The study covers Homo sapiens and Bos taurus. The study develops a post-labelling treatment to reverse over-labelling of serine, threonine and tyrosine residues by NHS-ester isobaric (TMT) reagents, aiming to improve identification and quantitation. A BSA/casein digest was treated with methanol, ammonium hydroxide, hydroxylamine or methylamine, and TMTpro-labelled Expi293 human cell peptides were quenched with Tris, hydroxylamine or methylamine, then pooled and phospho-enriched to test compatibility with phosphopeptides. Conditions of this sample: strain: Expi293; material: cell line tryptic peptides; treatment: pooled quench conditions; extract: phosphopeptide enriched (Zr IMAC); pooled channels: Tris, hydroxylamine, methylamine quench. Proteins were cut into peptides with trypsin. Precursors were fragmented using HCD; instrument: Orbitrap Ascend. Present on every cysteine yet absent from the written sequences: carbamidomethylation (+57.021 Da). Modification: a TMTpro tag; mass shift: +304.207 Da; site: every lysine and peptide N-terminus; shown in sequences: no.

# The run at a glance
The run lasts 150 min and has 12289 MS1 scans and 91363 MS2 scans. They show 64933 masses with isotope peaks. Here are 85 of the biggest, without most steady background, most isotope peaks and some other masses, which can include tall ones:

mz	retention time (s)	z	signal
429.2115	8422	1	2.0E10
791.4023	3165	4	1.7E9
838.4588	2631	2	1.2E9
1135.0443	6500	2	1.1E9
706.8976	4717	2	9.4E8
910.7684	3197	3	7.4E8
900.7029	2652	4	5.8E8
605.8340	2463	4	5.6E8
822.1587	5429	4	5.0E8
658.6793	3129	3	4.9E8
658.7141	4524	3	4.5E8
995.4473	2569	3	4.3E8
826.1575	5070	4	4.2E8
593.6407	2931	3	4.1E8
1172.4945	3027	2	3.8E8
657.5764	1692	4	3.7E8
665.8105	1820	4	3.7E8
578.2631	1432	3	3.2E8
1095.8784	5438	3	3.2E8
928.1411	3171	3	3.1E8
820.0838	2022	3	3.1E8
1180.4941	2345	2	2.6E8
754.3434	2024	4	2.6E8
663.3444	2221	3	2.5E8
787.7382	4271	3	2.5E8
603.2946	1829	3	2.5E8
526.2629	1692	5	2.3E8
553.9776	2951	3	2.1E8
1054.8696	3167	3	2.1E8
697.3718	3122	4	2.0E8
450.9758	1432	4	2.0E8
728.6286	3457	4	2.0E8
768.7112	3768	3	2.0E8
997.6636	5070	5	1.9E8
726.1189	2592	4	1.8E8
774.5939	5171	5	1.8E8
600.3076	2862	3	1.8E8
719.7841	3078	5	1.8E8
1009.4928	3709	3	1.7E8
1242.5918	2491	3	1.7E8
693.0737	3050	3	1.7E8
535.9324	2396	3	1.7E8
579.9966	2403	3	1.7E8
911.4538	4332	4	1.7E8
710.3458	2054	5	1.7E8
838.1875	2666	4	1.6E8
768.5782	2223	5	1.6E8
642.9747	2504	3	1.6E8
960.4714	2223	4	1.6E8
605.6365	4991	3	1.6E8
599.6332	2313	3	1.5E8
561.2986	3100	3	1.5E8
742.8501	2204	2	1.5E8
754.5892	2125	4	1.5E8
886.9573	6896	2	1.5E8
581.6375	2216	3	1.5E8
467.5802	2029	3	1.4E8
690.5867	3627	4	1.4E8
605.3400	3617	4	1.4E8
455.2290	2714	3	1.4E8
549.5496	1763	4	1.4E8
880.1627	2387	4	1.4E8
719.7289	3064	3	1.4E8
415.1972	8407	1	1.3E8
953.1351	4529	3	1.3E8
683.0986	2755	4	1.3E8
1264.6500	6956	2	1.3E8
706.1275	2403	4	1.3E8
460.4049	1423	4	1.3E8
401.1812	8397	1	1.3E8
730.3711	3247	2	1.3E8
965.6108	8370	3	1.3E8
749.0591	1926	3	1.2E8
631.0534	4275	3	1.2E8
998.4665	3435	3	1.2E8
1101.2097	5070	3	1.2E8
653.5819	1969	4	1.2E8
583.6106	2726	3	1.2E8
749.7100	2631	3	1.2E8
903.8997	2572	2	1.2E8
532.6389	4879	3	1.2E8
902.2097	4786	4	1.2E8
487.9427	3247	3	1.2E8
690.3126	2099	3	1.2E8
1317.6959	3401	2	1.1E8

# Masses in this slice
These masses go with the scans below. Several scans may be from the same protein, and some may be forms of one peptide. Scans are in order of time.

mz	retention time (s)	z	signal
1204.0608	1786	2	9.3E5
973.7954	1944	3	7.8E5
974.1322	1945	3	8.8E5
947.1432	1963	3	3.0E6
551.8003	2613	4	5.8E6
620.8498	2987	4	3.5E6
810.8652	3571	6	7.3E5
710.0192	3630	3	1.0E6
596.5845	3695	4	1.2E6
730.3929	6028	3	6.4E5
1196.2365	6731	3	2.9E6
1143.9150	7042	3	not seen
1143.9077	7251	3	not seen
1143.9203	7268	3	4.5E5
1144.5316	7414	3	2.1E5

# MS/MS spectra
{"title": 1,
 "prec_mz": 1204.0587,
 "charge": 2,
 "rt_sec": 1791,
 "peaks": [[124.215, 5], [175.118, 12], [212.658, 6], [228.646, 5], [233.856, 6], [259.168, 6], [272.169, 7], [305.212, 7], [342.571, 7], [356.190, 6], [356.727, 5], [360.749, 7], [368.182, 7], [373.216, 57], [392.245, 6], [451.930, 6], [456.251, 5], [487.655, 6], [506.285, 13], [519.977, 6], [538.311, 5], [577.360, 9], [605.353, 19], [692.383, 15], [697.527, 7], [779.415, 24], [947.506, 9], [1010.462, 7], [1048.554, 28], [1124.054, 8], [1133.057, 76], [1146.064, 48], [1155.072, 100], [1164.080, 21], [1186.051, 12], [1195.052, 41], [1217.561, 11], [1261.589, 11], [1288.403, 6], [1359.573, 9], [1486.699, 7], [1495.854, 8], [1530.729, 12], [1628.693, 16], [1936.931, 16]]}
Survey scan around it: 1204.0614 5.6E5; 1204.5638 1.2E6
Labelled peaks: 175.118 [y1]; 373.216 [y3]; 1359.573 [y13]; 1628.693 [y16]; 392.245 [b1]; 506.285 [b2]; 605.353 [b3]; 692.383 [b4]; 779.415 [b5]; 947.506 [b7]; 1048.554 [b8]; 356.190 [y3-17]; 456.251 [y4-98]; 1261.589 [y13-98]; 1530.729 [y16-98]; 1936.931 [b18-98]; 577.360 [a3]; 1155.072 [precursor-98^2+]; 1195.052 [precursor-18^2+]; 305.212 [cleaved tag]
Candidate: SNVSSPATPTASSSSSTT(ph)PTR
Chance of being right: 0.75
Alternatives: SNVSSPATPT(ph)ASSSSSTTPTR (0.05); something else (0.20)

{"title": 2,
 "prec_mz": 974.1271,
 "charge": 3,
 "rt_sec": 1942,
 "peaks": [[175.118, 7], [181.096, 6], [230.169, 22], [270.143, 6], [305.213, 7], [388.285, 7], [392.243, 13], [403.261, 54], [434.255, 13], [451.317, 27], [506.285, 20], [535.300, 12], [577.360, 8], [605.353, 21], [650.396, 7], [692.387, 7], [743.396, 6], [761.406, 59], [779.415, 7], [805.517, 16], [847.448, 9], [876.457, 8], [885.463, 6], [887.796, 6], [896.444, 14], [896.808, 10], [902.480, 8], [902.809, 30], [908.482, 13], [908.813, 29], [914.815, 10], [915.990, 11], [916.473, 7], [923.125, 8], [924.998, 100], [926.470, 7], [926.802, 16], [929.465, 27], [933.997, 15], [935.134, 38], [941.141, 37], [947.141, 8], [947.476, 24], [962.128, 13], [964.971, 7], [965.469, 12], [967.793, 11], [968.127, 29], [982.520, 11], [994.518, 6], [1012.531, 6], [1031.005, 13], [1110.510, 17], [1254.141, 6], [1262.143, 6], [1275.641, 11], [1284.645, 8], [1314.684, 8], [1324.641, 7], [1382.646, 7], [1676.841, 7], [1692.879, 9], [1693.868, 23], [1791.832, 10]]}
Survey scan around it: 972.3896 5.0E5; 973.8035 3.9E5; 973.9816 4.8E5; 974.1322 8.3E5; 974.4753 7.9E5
Labelled peaks: 451.317 [y1]; 805.517 [y4]; 403.261 [y4^2+]; 896.444 [y14^2+]; 1031.005 [y17^2+]; 392.243 [b1]; 506.285 [b2]; 605.353 [b3]; 692.387 [b4]; 847.448 [y14-98^2+]; 761.406 [b5-98]; 1110.510 [b8-18]; 577.360 [a3]; 941.141 [precursor-98^3+]; 967.793 [precursor-18^3+]; 968.127 [precursor-17^3+]; 270.143 [internal PAT]; 305.213 [cleaved tag]
Candidate: SNVSS(ph)PATPTASSSSSTT(ph)PTRK isolated at M+1
Chance of being right: 0.10
Alternatives: SNVSS(ph)PATPTAS(ph)SSSSTTPTRK isolated at M+1 (0.10); SNVSS(ph)PATPTASS(ph)SSSTTPTRK isolated at M+1 (0.10); SNVSS(ph)PATPTASSS(ph)SSTTPTRK isolated at M+1 (0.05); something else (0.65)

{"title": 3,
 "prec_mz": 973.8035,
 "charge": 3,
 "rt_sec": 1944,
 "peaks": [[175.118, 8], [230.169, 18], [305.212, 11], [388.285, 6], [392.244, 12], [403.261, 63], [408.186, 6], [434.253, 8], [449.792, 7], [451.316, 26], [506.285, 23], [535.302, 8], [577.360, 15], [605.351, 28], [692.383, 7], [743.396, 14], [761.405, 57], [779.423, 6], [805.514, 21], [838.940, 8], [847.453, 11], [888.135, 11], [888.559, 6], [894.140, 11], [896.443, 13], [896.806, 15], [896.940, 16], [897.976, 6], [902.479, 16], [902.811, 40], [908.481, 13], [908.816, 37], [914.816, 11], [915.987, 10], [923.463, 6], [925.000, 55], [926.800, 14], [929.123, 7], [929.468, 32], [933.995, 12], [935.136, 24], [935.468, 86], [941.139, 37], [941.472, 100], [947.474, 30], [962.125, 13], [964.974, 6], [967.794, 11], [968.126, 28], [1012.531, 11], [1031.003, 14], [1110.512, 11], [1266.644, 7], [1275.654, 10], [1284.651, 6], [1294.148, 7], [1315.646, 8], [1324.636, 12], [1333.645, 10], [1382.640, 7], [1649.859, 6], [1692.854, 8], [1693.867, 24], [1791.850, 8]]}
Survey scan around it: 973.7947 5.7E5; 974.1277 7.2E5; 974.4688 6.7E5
Labelled peaks: 451.316 [y1]; 805.514 [y4]; 403.261 [y4^2+]; 1791.850 [y14]; 896.443 [y14^2+]; 1031.003 [y17^2+]; 392.244 [b1]; 506.285 [b2]; 605.351 [b3]; 692.383 [b4]; 888.559 [y5-98]; 847.453 [y14-98^2+]; 897.976 [y15-98^2+]; 761.405 [b5-98]; 1110.512 [b8-18]; 577.360 [a3]; 941.139 [precursor-98^3+]; 967.794 [precursor-18^3+]; 968.126 [precursor-17^3+]; 305.212 [cleaved tag]; 896.940 [y14^2+ 13C]; 941.472 [precursor-98^3+ 13C]
Candidate: SNVSS(ph)PATPTASSSSSTT(ph)PTRK
Chance of being right: 0.50
Alternatives: SNVSS(ph)PATPTAS(ph)SSSSTTPTRK (0.10); SNVSS(ph)PATPTASS(ph)SSSTTPTRK (0.05); SNVSS(ph)PATPTASSSS(ph)STTPTRK (0.05); something else (0.30)

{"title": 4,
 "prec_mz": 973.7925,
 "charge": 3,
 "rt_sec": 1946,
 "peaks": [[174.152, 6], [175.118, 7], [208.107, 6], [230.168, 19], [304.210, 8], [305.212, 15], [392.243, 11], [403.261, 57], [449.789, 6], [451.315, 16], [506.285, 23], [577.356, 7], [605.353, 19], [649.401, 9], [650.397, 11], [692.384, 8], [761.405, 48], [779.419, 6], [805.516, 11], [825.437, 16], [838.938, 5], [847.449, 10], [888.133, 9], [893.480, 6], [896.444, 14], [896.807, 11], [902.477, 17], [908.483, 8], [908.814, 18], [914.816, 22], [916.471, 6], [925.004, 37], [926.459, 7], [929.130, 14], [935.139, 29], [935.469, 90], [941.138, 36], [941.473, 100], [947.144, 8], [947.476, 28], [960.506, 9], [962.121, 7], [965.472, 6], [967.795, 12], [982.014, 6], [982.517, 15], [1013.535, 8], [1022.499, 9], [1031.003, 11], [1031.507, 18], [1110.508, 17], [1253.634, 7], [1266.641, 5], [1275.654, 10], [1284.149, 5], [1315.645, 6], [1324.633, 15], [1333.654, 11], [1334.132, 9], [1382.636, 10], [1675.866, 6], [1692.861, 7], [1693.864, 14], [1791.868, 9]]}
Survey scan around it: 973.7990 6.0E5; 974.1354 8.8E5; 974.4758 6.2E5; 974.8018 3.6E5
Labelled peaks: 451.315 [y1]; 304.210 [y2^2+]; 805.516 [y4]; 403.261 [y4^2+]; 1791.868 [y14]; 896.444 [y14^2+]; 1031.003 [y17^2+]; 392.243 [b1]; 506.285 [b2]; 605.353 [b3]; 692.384 [b4]; 847.449 [y14-98^2+]; 982.014 [y17-98^2+]; 1022.499 [y17-17^2+]; 761.405 [b5-98]; 1110.508 [b8-18]; 577.356 [a3]; 941.138 [precursor-98^3+]; 967.795 [precursor-18^3+]; 305.212 [cleaved tag]; 941.473 [precursor-98^3+ 13C]; 1031.507 [y17^2+ 13C]
Candidate: SNVSS(ph)PATPTAS(ph)SSSSTTPTRK
Chance of being right: 0.20
Alternatives: SNVSS(ph)PATPTASS(ph)SSSTTPTRK (0.15); SNVSS(ph)PATPTASSS(ph)SSTTPTRK (0.10); SNVSS(ph)PATPTASSSS(ph)STTPTRK (0.10); something else (0.45)

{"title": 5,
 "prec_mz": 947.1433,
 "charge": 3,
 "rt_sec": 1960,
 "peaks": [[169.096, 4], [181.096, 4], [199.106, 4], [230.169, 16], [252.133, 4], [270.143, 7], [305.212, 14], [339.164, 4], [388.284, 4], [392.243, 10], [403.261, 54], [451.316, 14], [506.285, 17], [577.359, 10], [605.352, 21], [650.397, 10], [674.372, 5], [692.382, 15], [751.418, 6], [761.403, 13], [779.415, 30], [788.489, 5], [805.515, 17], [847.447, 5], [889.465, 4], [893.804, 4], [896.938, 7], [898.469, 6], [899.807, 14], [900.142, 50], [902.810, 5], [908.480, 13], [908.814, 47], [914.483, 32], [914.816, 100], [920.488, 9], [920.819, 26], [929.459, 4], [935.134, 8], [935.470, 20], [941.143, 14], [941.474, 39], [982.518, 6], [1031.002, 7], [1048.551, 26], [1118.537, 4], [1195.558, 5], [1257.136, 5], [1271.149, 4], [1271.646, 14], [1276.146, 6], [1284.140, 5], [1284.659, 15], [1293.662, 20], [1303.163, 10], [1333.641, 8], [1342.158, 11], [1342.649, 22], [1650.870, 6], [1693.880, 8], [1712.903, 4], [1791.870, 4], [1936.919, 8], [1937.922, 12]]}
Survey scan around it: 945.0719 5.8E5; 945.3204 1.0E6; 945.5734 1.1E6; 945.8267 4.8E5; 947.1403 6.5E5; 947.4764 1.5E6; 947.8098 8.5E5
Labelled peaks: 451.316 [y1]; 805.515 [y4]; 403.261 [y4^2+]; 1791.870 [y14]; 1031.002 [y17^2+]; 392.243 [b1]; 506.285 [b2]; 605.352 [b3]; 692.382 [b4]; 779.415 [b5]; 1048.551 [b8]; 788.489 [y4-17]; 1693.880 [y14-98]; 847.447 [y14-98^2+]; 674.372 [b4-18]; 761.403 [b5-18]; 1936.919 [b18-98]; 577.359 [a3]; 751.418 [a5]; 914.483 [precursor-98^3+]; 941.143 [precursor-18^3+]; 941.474 [precursor-17^3+]; 252.133 [internal PAT-18]; 270.143 [internal PAT]; 305.212 [cleaved tag]; 914.816 [precursor-98^3+ 13C]; 1937.922 [b18-98 13C]
Candidate: SNVSSPATPTASSSSSTT(ph)PTRK
Chance of being right: 0.20
Alternatives: SNVSSPATPTASS(ph)SSSTTPTRK (0.15); SNVSSPATPTAS(ph)SSSSTTPTRK (0.15); SNVSSPATPTASSSS(ph)STTPTRK (0.10); something else (0.40)

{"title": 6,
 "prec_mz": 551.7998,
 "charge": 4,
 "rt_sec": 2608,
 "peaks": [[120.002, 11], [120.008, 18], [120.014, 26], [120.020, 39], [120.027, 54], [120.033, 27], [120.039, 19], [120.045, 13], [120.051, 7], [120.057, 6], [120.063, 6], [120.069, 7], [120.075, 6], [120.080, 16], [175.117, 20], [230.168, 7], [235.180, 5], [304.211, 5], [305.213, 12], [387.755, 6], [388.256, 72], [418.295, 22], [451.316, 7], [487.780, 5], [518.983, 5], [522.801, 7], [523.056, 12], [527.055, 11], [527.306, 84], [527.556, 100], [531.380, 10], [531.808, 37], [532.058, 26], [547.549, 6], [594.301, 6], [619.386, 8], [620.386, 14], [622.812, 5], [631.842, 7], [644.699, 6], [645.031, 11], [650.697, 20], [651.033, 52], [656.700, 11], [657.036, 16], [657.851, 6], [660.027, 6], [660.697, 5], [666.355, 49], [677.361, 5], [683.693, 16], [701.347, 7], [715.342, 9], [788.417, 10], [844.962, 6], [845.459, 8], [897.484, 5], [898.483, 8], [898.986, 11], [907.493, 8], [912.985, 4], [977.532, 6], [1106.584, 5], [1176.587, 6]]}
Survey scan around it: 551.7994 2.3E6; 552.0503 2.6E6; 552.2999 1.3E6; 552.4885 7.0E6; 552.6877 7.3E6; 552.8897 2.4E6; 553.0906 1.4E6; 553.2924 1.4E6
Labelled peaks: 175.117 [y1]; 304.211 [y2^2+]; 388.256 [y4^2+]; 418.295 [b1]; 531.380 [b2]; 977.532 [b6]; 1106.584 [b7]; 631.842 [b8^2+]; 715.342 [b9^2+]; 677.361 [b12^3+]; 788.417 [y11-98^2+]; 844.962 [y12-98^2+]; 666.355 [b9-98^2+]; 527.306 [precursor-98^4+]; 547.549 [precursor-17^4+]; 305.213 [cleaved tag]; 527.556 [precursor-98^4+ 13C]; 845.459 [y12-98^2+ 13C]
Candidate: LITSEEERS(ph)PAKR
Chance of being right: 0.98
Alternatives: nothing close

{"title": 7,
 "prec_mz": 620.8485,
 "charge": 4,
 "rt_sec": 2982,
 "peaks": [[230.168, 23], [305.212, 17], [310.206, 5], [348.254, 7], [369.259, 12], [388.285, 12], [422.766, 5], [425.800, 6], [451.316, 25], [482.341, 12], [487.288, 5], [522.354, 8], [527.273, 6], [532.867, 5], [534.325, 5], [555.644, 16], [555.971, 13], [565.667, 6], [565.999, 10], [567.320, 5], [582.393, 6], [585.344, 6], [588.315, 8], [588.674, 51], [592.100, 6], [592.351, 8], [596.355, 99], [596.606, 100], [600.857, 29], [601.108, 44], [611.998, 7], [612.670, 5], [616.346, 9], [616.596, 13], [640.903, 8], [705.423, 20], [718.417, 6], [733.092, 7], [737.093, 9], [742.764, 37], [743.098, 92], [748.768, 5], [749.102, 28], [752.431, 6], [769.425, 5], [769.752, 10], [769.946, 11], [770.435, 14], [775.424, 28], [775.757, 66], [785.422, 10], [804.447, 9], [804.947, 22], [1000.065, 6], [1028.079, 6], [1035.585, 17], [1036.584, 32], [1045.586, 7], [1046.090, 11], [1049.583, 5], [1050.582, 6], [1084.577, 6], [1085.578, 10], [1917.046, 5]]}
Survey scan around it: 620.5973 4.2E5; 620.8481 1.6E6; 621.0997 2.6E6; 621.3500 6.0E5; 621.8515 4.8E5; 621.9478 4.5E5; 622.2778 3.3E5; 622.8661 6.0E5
Labelled peaks: 451.316 [y1]; 522.354 [y2]; 310.206 [y3^2+]; 369.259 [b1^2+]; 425.800 [b2^2+]; 482.341 [b3^2+]; 532.867 [b4^2+]; 640.903 [b6^2+]; 705.423 [b7^2+]; 769.946 [b8^2+]; 565.667 [b9^3+]; 422.766 [y5-98^2+]; 487.288 [y6-98^2+]; 527.273 [y6-18^2+]; 596.355 [precursor-98^4+]; 616.346 [precursor-18^4+]; 616.596 [precursor-17^4+]; 305.212 [cleaved tag]; 565.999 [b9^3+ 13C]; 596.606 [precursor-98^4+ 13C]
Candidate: KLITSEEERS(ph)PAK
Chance of being right: 0.99
Alternatives: nothing close

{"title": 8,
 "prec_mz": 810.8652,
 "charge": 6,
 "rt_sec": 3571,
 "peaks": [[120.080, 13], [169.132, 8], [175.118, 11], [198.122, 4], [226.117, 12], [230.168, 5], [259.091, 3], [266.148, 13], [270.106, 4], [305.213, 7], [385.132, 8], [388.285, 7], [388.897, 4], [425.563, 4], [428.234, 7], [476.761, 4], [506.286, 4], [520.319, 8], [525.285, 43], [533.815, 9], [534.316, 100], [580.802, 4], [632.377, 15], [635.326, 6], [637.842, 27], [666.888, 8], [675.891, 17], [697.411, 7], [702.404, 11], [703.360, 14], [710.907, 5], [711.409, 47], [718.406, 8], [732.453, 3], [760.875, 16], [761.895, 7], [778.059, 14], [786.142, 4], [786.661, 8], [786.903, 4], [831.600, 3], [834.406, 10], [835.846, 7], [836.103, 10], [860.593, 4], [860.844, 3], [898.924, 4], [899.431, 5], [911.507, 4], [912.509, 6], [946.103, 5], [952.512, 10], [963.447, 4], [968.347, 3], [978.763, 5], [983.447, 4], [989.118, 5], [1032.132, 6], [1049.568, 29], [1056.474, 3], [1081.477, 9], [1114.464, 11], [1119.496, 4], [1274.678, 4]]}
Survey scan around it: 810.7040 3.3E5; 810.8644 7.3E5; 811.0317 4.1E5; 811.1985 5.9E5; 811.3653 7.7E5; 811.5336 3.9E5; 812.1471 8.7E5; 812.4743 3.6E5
Labelled peaks: 175.118 [y1]; 718.406 [y6]; 428.234 [y7^2+]; 952.512 [y8]; 476.761 [y8^2+]; 1049.568 [y9]; 525.285 [y9^2+]; 1274.678 [y11]; 637.842 [y11^2+]; 425.563 [y11^3+]; 703.360 [y12^2+]; 760.875 [y13^2+]; 834.406 [y14^2+]; 898.924 [y15^2+]; 963.447 [y16^2+]; 1056.474 [y18^2+]; 506.286 [b3]; 635.326 [b4]; 534.316 [b5^2+]; 632.377 [b7^2+]; 675.891 [b8^2+]; 711.409 [b9^2+]; 978.763 [b22^3+]; 580.802 [y10-17^2+]; 666.888 [b8-18^2+]; 702.404 [b9-18^2+]; 198.122 [internal PQ-28]; 226.117 [internal PQ]; 259.091 [internal EE]; 270.106 [internal PGD]; 385.132 [internal PGDD]; 120.080 [imm F]; 305.213 [cleaved tag]; 899.431 [y15^2+ 13C]
Candidate: GSGEKPVSAPGDDTES(ph)LHS(ph)QGEEEFDMPQPPHGHVLHR isolated at M+1
Chance of being right: 0.30
Alternatives: GSGEKPVSAPGDDT(ph)ES(ph)LHSQGEEEFDMPQPPHGHVLHR isolated at M+1 (0.15); GSGEKPVSAPGDDT(ph)ESLHS(ph)QGEEEFDMPQPPHGHVLHR isolated at M+1 (0.15); GSGEKPVS(ph)APGDDTES(ph)LHSQGEEEFDMPQPPHGHVLHR isolated at M+1 (0.10); something else (0.30)

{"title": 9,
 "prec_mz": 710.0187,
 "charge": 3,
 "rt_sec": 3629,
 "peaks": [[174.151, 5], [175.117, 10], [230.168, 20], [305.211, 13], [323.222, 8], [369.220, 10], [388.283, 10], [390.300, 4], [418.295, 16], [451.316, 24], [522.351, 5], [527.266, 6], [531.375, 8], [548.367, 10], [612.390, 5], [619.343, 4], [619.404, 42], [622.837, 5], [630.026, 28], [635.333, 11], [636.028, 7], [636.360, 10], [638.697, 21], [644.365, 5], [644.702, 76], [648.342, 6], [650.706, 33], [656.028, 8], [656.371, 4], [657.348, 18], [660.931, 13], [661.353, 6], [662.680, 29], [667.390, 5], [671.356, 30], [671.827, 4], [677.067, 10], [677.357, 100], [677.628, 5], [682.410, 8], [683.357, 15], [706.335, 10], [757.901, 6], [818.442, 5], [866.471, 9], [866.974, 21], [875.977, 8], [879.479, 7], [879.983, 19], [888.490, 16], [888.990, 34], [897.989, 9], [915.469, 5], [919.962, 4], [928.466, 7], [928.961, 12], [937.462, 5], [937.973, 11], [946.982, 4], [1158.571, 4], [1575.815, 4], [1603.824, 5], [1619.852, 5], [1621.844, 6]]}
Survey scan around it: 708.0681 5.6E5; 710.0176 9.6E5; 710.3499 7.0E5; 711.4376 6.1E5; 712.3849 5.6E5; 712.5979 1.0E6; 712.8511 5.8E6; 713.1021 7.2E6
Labelled peaks: 451.316 [y1]; 522.351 [y2]; 619.404 [y3]; 418.295 [b1]; 531.375 [b2]; 928.466 [b5]; 671.827 [b8^2+]; 527.266 [y6-18^2+]; 622.837 [b8-98^2+]; 706.335 [b9-98^2+]; 390.300 [a1]; 677.357 [precursor-98^3+]; 305.211 [cleaved tag]
Candidate: LITS(ph)EEERS(ph)PAK
Chance of being right: 0.70
Alternatives: LIT(ph)SEEERS(ph)PAK (0.30)

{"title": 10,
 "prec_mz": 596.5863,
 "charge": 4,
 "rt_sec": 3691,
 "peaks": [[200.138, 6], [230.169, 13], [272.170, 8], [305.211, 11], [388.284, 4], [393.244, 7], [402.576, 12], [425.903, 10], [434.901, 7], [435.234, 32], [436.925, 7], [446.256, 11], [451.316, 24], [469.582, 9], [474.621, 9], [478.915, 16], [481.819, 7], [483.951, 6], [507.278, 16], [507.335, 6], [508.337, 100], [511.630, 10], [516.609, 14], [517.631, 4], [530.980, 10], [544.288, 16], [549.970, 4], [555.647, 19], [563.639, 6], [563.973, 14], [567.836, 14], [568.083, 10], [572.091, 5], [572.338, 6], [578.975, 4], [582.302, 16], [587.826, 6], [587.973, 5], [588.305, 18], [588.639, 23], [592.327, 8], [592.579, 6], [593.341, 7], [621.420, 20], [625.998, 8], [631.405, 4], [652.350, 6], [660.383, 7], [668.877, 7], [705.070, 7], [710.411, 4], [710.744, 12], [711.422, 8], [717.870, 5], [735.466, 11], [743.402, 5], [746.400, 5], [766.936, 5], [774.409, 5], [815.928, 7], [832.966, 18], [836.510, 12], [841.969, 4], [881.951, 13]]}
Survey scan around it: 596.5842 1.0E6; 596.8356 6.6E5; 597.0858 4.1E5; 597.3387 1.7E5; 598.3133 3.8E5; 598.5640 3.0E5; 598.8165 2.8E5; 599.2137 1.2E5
Labelled peaks: 451.316 [y1]; 508.337 [y2]; 621.420 [y3]; 735.466 [y4]; 836.510 [y5]; 587.826 [b4^2+]; 652.350 [b5^2+]; 435.234 [b5^3+]; 717.870 [b6^2+]; 478.915 [b6^3+]; 774.409 [b7^2+]; 516.609 [b7^3+]; 881.951 [b9^2+]; 588.305 [b9^3+]; 625.998 [b10^3+]; 481.819 [b3-98^2+]; 668.877 [b6-98^2+]; 815.928 [b8-18^2+]; 832.966 [b9-98^2+]; 572.091 [precursor-98^4+]; 592.327 [precursor-17^4+]; 305.211 [cleaved tag]; 572.338 [precursor-98^4+ 13C]; 588.639 [b9^3+ 13C]; 592.579 [precursor-17^4+ 13C]
Candidate: RKS(ph)NEMITNLGK
Chance of being right: 0.99
Alternatives: nothing close

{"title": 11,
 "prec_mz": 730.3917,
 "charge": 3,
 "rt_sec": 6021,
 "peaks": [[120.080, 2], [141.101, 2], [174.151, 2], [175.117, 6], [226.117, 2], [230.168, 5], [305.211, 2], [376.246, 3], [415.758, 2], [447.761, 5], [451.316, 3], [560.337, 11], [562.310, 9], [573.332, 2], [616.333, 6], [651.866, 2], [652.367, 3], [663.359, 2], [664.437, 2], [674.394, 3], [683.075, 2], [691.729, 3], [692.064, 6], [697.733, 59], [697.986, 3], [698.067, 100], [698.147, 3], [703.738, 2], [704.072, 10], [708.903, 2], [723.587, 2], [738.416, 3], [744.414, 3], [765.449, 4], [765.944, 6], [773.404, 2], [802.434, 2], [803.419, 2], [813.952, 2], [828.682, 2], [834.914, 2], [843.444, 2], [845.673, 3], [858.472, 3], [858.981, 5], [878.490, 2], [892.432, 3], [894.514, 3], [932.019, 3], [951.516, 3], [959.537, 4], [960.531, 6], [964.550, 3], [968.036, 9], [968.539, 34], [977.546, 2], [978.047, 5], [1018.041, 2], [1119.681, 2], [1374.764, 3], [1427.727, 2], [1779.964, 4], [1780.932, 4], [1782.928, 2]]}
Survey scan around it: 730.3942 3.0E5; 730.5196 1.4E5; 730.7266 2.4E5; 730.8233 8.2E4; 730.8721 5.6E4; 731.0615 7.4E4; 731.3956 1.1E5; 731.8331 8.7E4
Labelled peaks: 175.117 [y1]; 664.437 [y3]; 560.337 [y7^2+]; 674.394 [y9^2+]; 376.246 [b1]; 562.310 [b3]; 708.903 [y10-98^2+]; 765.449 [y11-98^2+]; 858.472 [y13-98^2+]; 744.414 [b5-98]; 697.733 [precursor-98^3+]; 305.211 [cleaved tag]; 698.067 [precursor-98^3+ 13C]; 765.944 [y11-98^2+ 13C]; 858.981 [y13-98^2+ 13C]
Candidate: AADIS(ph)LDNLVEGKR
Chance of being right: 0.99
Alternatives: nothing close

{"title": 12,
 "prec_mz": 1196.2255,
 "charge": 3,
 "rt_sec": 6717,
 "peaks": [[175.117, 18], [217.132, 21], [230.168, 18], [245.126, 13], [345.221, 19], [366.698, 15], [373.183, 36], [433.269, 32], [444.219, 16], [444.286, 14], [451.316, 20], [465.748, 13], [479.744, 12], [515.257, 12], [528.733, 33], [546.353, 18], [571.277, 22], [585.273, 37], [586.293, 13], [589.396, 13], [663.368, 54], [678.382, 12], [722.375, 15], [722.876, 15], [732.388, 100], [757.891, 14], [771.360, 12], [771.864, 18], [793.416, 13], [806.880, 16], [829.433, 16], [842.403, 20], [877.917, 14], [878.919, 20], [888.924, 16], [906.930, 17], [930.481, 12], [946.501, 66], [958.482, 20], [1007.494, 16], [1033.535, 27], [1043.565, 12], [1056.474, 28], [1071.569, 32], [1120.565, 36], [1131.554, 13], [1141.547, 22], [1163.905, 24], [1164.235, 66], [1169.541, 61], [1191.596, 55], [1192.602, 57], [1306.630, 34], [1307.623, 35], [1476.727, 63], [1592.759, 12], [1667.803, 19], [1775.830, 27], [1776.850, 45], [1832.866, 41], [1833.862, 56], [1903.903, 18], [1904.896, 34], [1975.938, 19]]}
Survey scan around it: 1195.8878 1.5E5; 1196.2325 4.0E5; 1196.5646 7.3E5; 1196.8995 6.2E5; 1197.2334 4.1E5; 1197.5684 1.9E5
Labelled peaks: 175.117 [y1]; 345.221 [y3]; 444.286 [y4]; 678.382 [y6]; 946.501 [y9]; 1033.535 [y10]; 1120.565 [y11]; 1191.596 [y12]; 1306.630 [y13]; 1476.727 [y15]; 1775.830 [y18]; 1832.866 [y19]; 1903.903 [y20]; 663.368 [b3]; 528.733 [b6^2+]; 1169.541 [b7]; 585.273 [b7^2+]; 771.360 [b10^2+]; 806.880 [b11^2+]; 842.403 [b12^2+]; 877.917 [b13^2+]; 732.388 [b4-98]; 366.698 [b4-98^2+]; 829.433 [b5-98]; 958.482 [b6-98]; 479.744 [b6-98^2+]; 1071.569 [b7-98]; 722.375 [b10-98^2+]; 757.891 [b11-98^2+]; 793.416 [b12-98^2+]; 1141.547 [a7]; 217.132 [internal PF-28]; 245.126 [internal PF]; 373.183 [internal PFQ]; 444.219 [internal PFQA]; 515.257 [internal PFQAA]; 586.293 [internal PFQAAA]; 722.876 [b10-98^2+ 13C]; 771.864 [b10^2+ 13C]; 1192.602 [y12 13C]; 1307.623 [y13 13C]; 1833.862 [y19 13C]; 1904.896 [y20 13C]
Candidate: RSDS(ph)PEIPFQAAAGPSDGLDASSPGNSFVGLR
Chance of being right: 0.98
Alternatives: nothing close

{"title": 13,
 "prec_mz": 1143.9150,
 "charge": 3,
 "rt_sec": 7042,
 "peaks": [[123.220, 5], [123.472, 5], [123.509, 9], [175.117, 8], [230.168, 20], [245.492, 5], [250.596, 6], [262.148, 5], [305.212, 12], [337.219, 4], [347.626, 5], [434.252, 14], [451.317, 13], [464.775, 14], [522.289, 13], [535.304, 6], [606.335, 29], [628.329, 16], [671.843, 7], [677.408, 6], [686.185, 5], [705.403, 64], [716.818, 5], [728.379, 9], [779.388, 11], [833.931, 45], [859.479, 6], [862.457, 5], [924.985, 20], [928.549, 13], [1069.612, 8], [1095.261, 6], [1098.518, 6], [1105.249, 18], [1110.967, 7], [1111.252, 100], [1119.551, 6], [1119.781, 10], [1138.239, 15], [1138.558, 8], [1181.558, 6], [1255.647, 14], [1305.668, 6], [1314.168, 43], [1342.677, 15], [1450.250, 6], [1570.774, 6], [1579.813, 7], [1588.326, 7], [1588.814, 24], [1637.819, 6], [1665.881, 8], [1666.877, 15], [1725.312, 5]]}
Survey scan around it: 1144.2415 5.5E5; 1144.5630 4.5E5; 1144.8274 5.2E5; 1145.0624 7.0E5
Labelled peaks: 175.117 [y1]; 262.148 [y2]; 928.549 [y5]; 464.775 [y5^2+]; 522.289 [y6^2+]; 1255.647 [y8]; 628.329 [y8^2+]; 1342.677 [y9]; 671.843 [y9^2+]; 728.379 [y10^2+]; 833.931 [y12^2+]; 434.252 [b1]; 535.304 [b2]; 606.335 [b3]; 705.403 [b4]; 859.479 [b6]; 1069.612 [b8]; 924.985 [y14-98^2+]; 1314.168 [y22-98^2+]; 1665.881 [b14-98]; 677.408 [a4]; 1111.252 [precursor-98^3+]; 1138.239 [precursor-17^3+]; 305.212 [cleaved tag]; 1666.877 [b14-98 13C]
Candidate: ETAVPGPLGIEDIS(ph)PNLSPDDKSFSR
Chance of being right: 0.99
Alternatives: nothing close

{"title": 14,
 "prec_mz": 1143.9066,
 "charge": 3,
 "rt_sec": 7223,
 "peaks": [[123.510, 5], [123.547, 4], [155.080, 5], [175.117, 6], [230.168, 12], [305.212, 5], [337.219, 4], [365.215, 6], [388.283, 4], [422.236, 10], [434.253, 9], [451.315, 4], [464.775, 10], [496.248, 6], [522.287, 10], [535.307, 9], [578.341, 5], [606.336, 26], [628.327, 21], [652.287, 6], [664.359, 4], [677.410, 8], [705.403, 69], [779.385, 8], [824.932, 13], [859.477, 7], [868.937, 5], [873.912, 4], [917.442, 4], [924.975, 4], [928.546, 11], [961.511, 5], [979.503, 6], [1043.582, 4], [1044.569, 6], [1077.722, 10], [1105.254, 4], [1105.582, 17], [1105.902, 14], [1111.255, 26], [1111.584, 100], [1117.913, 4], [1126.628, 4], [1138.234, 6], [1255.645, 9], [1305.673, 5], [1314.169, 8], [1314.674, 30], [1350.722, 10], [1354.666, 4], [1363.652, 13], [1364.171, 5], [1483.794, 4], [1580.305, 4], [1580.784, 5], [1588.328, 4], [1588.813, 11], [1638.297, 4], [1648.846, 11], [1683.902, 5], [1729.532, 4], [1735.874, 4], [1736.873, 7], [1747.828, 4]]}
Same precursor as scan 13, but 3 min later. A modification may sit on another residue here, which would move the fragments between the two sites. Shared peaks include that scan's b4, b6, y1, y5, y5^2+, y6^2+, y8 and y8^2+.
Labelled peaks: 175.117 [y1]; 496.248 [y4]; 928.546 [y5]; 464.775 [y5^2+]; 1043.582 [y6]; 522.287 [y6^2+]; 1255.645 [y8]; 628.327 [y8^2+]; 873.912 [y12^2+]; 917.442 [y13^2+]; 434.253 [b1]; 535.307 [b2]; 606.336 [b3]; 705.403 [b4]; 859.477 [b6]; 1126.628 [b9]; 1483.794 [b12]; 1683.902 [b14]; 1648.846 [y12-98]; 824.932 [y12-98^2+]; 1735.874 [y13-98]; 924.975 [y14-98^2+]; 1314.169 [y22-98^2+]; 1354.666 [y22-17^2+]; 578.341 [a3]; 677.410 [a4]; 1111.255 [precursor-98^3+]; 1138.234 [precursor-17^3+]; 155.080 [internal PG]; 365.215 [internal PGPL]; 422.236 [internal PGPLG]; 305.212 [cleaved tag]; 1736.873 [y13-98 13C]
Candidate: ETAVPGPLGIEDISPNLS(ph)PDDKSFSR
Chance of being right: 0.99
Alternatives: nothing close

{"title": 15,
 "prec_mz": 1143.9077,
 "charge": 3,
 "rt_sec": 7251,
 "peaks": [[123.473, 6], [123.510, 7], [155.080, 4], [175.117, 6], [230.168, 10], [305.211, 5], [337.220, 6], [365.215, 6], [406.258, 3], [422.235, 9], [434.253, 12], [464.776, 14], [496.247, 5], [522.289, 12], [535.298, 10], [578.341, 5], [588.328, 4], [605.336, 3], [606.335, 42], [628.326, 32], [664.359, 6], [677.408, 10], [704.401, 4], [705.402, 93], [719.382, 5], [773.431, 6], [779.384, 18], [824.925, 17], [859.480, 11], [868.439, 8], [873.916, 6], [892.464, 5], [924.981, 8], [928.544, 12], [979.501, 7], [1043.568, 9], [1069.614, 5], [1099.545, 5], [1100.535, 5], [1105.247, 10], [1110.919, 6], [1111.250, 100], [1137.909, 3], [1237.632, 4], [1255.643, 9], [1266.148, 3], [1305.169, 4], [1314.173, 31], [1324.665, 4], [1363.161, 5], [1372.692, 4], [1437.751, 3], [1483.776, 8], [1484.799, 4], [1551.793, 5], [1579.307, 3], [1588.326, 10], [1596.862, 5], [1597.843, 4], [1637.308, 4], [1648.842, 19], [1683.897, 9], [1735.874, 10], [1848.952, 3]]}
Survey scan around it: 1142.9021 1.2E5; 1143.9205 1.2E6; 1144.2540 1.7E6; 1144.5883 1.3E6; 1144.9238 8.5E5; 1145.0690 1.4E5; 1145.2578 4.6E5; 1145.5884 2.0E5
Same precursor as scan 14 and at about the same time. The peaks in common include that scan's y4, y5, y5^2+, y6, y6^2+, y8, y8^2+ and y12^2+.
Labelled peaks: 175.117 [y1]; 496.247 [y4]; 928.544 [y5]; 464.776 [y5^2+]; 1043.568 [y6]; 522.289 [y6^2+]; 1255.643 [y8]; 628.326 [y8^2+]; 873.916 [y12^2+]; 1363.161 [y22^2+]; 434.253 [b1]; 535.298 [b2]; 606.335 [b3]; 705.402 [b4]; 859.480 [b6]; 1069.614 [b8]; 1483.776 [b12]; 1596.862 [b13]; 1683.897 [b14]; 1237.632 [y8-18]; 1324.665 [y9-98]; 1437.751 [y10-98]; 719.382 [y10-98^2+]; 1551.793 [y11-98]; 1648.842 [y12-98]; 824.925 [y12-98^2+]; 1735.874 [y13-98]; 868.439 [y13-98^2+]; 1848.952 [y14-98]; 924.981 [y14-98^2+]; 1314.173 [y22-98^2+]; 588.328 [b3-18]; 1579.307 [b25-98^2+]; 406.258 [a1]; 578.341 [a3]; 677.408 [a4]; 1111.250 [precursor-98^3+]; 1137.909 [precursor-18^3+]; 155.080 [internal PG]; 365.215 [internal PGPL]; 422.235 [internal PGPLG]; 305.211 [cleaved tag]
Candidate: ETAVPGPLGIEDISPNLS(ph)PDDKSFSR
Chance of being right: 0.99
Alternatives: nothing close

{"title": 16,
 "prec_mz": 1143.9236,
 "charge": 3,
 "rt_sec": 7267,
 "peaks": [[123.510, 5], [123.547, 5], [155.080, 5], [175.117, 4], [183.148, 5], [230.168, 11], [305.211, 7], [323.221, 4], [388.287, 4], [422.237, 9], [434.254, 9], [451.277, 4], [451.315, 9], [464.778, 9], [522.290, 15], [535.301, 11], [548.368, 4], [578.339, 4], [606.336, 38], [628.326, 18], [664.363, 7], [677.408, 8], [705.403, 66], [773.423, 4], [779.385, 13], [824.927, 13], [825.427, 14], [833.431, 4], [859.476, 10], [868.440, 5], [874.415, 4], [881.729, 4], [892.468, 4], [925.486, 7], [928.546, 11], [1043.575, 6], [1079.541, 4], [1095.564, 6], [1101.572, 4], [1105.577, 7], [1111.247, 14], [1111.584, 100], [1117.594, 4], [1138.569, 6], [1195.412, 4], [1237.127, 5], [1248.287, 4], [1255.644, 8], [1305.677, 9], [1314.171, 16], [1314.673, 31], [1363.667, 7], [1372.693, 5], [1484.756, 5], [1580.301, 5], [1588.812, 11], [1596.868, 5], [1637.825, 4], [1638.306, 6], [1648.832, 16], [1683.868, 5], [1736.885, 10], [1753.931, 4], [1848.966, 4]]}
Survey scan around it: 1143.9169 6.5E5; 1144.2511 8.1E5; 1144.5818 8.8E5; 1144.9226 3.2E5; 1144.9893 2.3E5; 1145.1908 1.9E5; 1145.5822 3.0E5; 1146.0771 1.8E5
Same precursor as scan 13, but 4 min later. A modification may sit on another residue here, which would move the fragments between the two sites. The peaks in common include that scan's b4, b6, y1, y5, y5^2+, y6^2+, y8 and y8^2+.
Labelled peaks: 175.117 [y1]; 928.546 [y5]; 464.778 [y5^2+]; 1043.575 [y6]; 522.290 [y6^2+]; 1255.644 [y8]; 628.326 [y8^2+]; 434.254 [b1]; 535.301 [b2]; 606.336 [b3]; 705.403 [b4]; 859.476 [b6]; 1596.868 [b13]; 1648.832 [y12-98]; 824.927 [y12-98^2+]; 868.440 [y13-98^2+]; 1848.966 [y14-98]; 1237.127 [y20-98^2+]; 1314.171 [y22-98^2+]; 578.339 [a3]; 677.408 [a4]; 1111.247 [precursor-98^3+]; 155.080 [internal PG]; 422.237 [internal PGPLG]; 305.211 [cleaved tag]; 825.427 [y12-98^2+ 13C]; 1314.673 [y22-98^2+ 13C]
Candidate: ETAVPGPLGIEDISPNLS(ph)PDDKSFSR
Chance of being right: 0.90
Alternatives: nothing close

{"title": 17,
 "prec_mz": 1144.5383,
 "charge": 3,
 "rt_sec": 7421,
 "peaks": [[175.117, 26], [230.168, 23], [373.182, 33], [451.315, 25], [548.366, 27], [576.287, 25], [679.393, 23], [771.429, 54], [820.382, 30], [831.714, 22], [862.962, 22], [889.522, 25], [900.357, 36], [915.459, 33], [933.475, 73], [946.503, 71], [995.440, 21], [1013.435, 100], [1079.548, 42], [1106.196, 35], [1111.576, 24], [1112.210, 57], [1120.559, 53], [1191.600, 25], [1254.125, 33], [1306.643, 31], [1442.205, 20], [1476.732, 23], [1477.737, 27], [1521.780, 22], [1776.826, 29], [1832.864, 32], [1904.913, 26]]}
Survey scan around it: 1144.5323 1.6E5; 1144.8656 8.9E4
Labelled peaks: 175.117 [y1]; 946.503 [y9]; 1120.559 [y11]; 1191.600 [y12]; 1476.732 [y15]; 1832.864 [y19]; 900.357 [b5]; 1013.435 [b6]; 576.287 [b3-98]; 915.459 [b6-98]; 995.440 [b6-18]; 373.182 [internal PFQ]; 1477.737 [y15 13C]
Candidate: SDS(ph)PEIPFQAAAGPSDGLDASSPGNSFVGLR isolated at M+1
Chance of being right: 0.80
Alternatives: S(ph)DSPEIPFQAAAGPSDGLDASSPGNSFVGLR isolated at M+1 (0.10)

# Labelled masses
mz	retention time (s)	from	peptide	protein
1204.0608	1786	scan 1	SNVSSPATPTASSSSSTT(ph)PTR (site uncertain)	TP53BP1
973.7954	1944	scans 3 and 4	SNVSS(ph)PATPTASSSSSTT(ph)PTRK (uncertain)	TP53BP1, if the peptide is right
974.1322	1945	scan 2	SNVSS(ph)PATPTASSSSSTT(ph)PTRK isolated at M+1 (only a guess)	TP53BP1, if the peptide is right
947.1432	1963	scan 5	SNVSSPATPTASSSSSTT(ph)PTRK (only a guess)	TP53BP1, if the peptide is right
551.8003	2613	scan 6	LITSEEERS(ph)PAKR	TP53BP1
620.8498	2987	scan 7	KLITSEEERS(ph)PAK	TP53BP1
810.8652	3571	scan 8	GSGEKPVSAPGDDTES(ph)LHS(ph)QGEEEFDMPQPPHGHVLHR isolated at M+1 (only a guess)	TP53BP1, if the peptide is right
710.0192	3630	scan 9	LITS(ph)EEERS(ph)PAK (site uncertain)	TP53BP1
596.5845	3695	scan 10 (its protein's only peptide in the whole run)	RKS(ph)NEMITNLGK	TRMT1L (rests on one peptide)
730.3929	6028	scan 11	AADIS(ph)LDNLVEGKR	TP53BP1
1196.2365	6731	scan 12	RSDS(ph)PEIPFQAAAGPSDGLDASSPGNSFVGLR	TP53BP1
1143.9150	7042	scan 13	ETAVPGPLGIEDIS(ph)PNLSPDDKSFSR	TP53BP1
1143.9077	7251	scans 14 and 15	ETAVPGPLGIEDISPNLS(ph)PDDKSFSR	TP53BP1
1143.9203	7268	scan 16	ETAVPGPLGIEDISPNLS(ph)PDDKSFSR	TP53BP1
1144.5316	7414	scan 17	SDS(ph)PEIPFQAAAGPSDGLDASSPGNSFVGLR isolated at M+1 (site uncertain)	TP53BP1

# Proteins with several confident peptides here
- Scans 1, 6, 7, 9, 11, 12, 13, 14, 15, 16 and 17: 8 peptides of TP53-binding protein 1 (TP53BP1, Q12888). These scans cover residues 1413-1438, 1459-1490, 1614-1627, 1631-1651 and 1669-1682 of its 1972 residues. Scans 2, 3, 4, 5 and 8 may belong here too.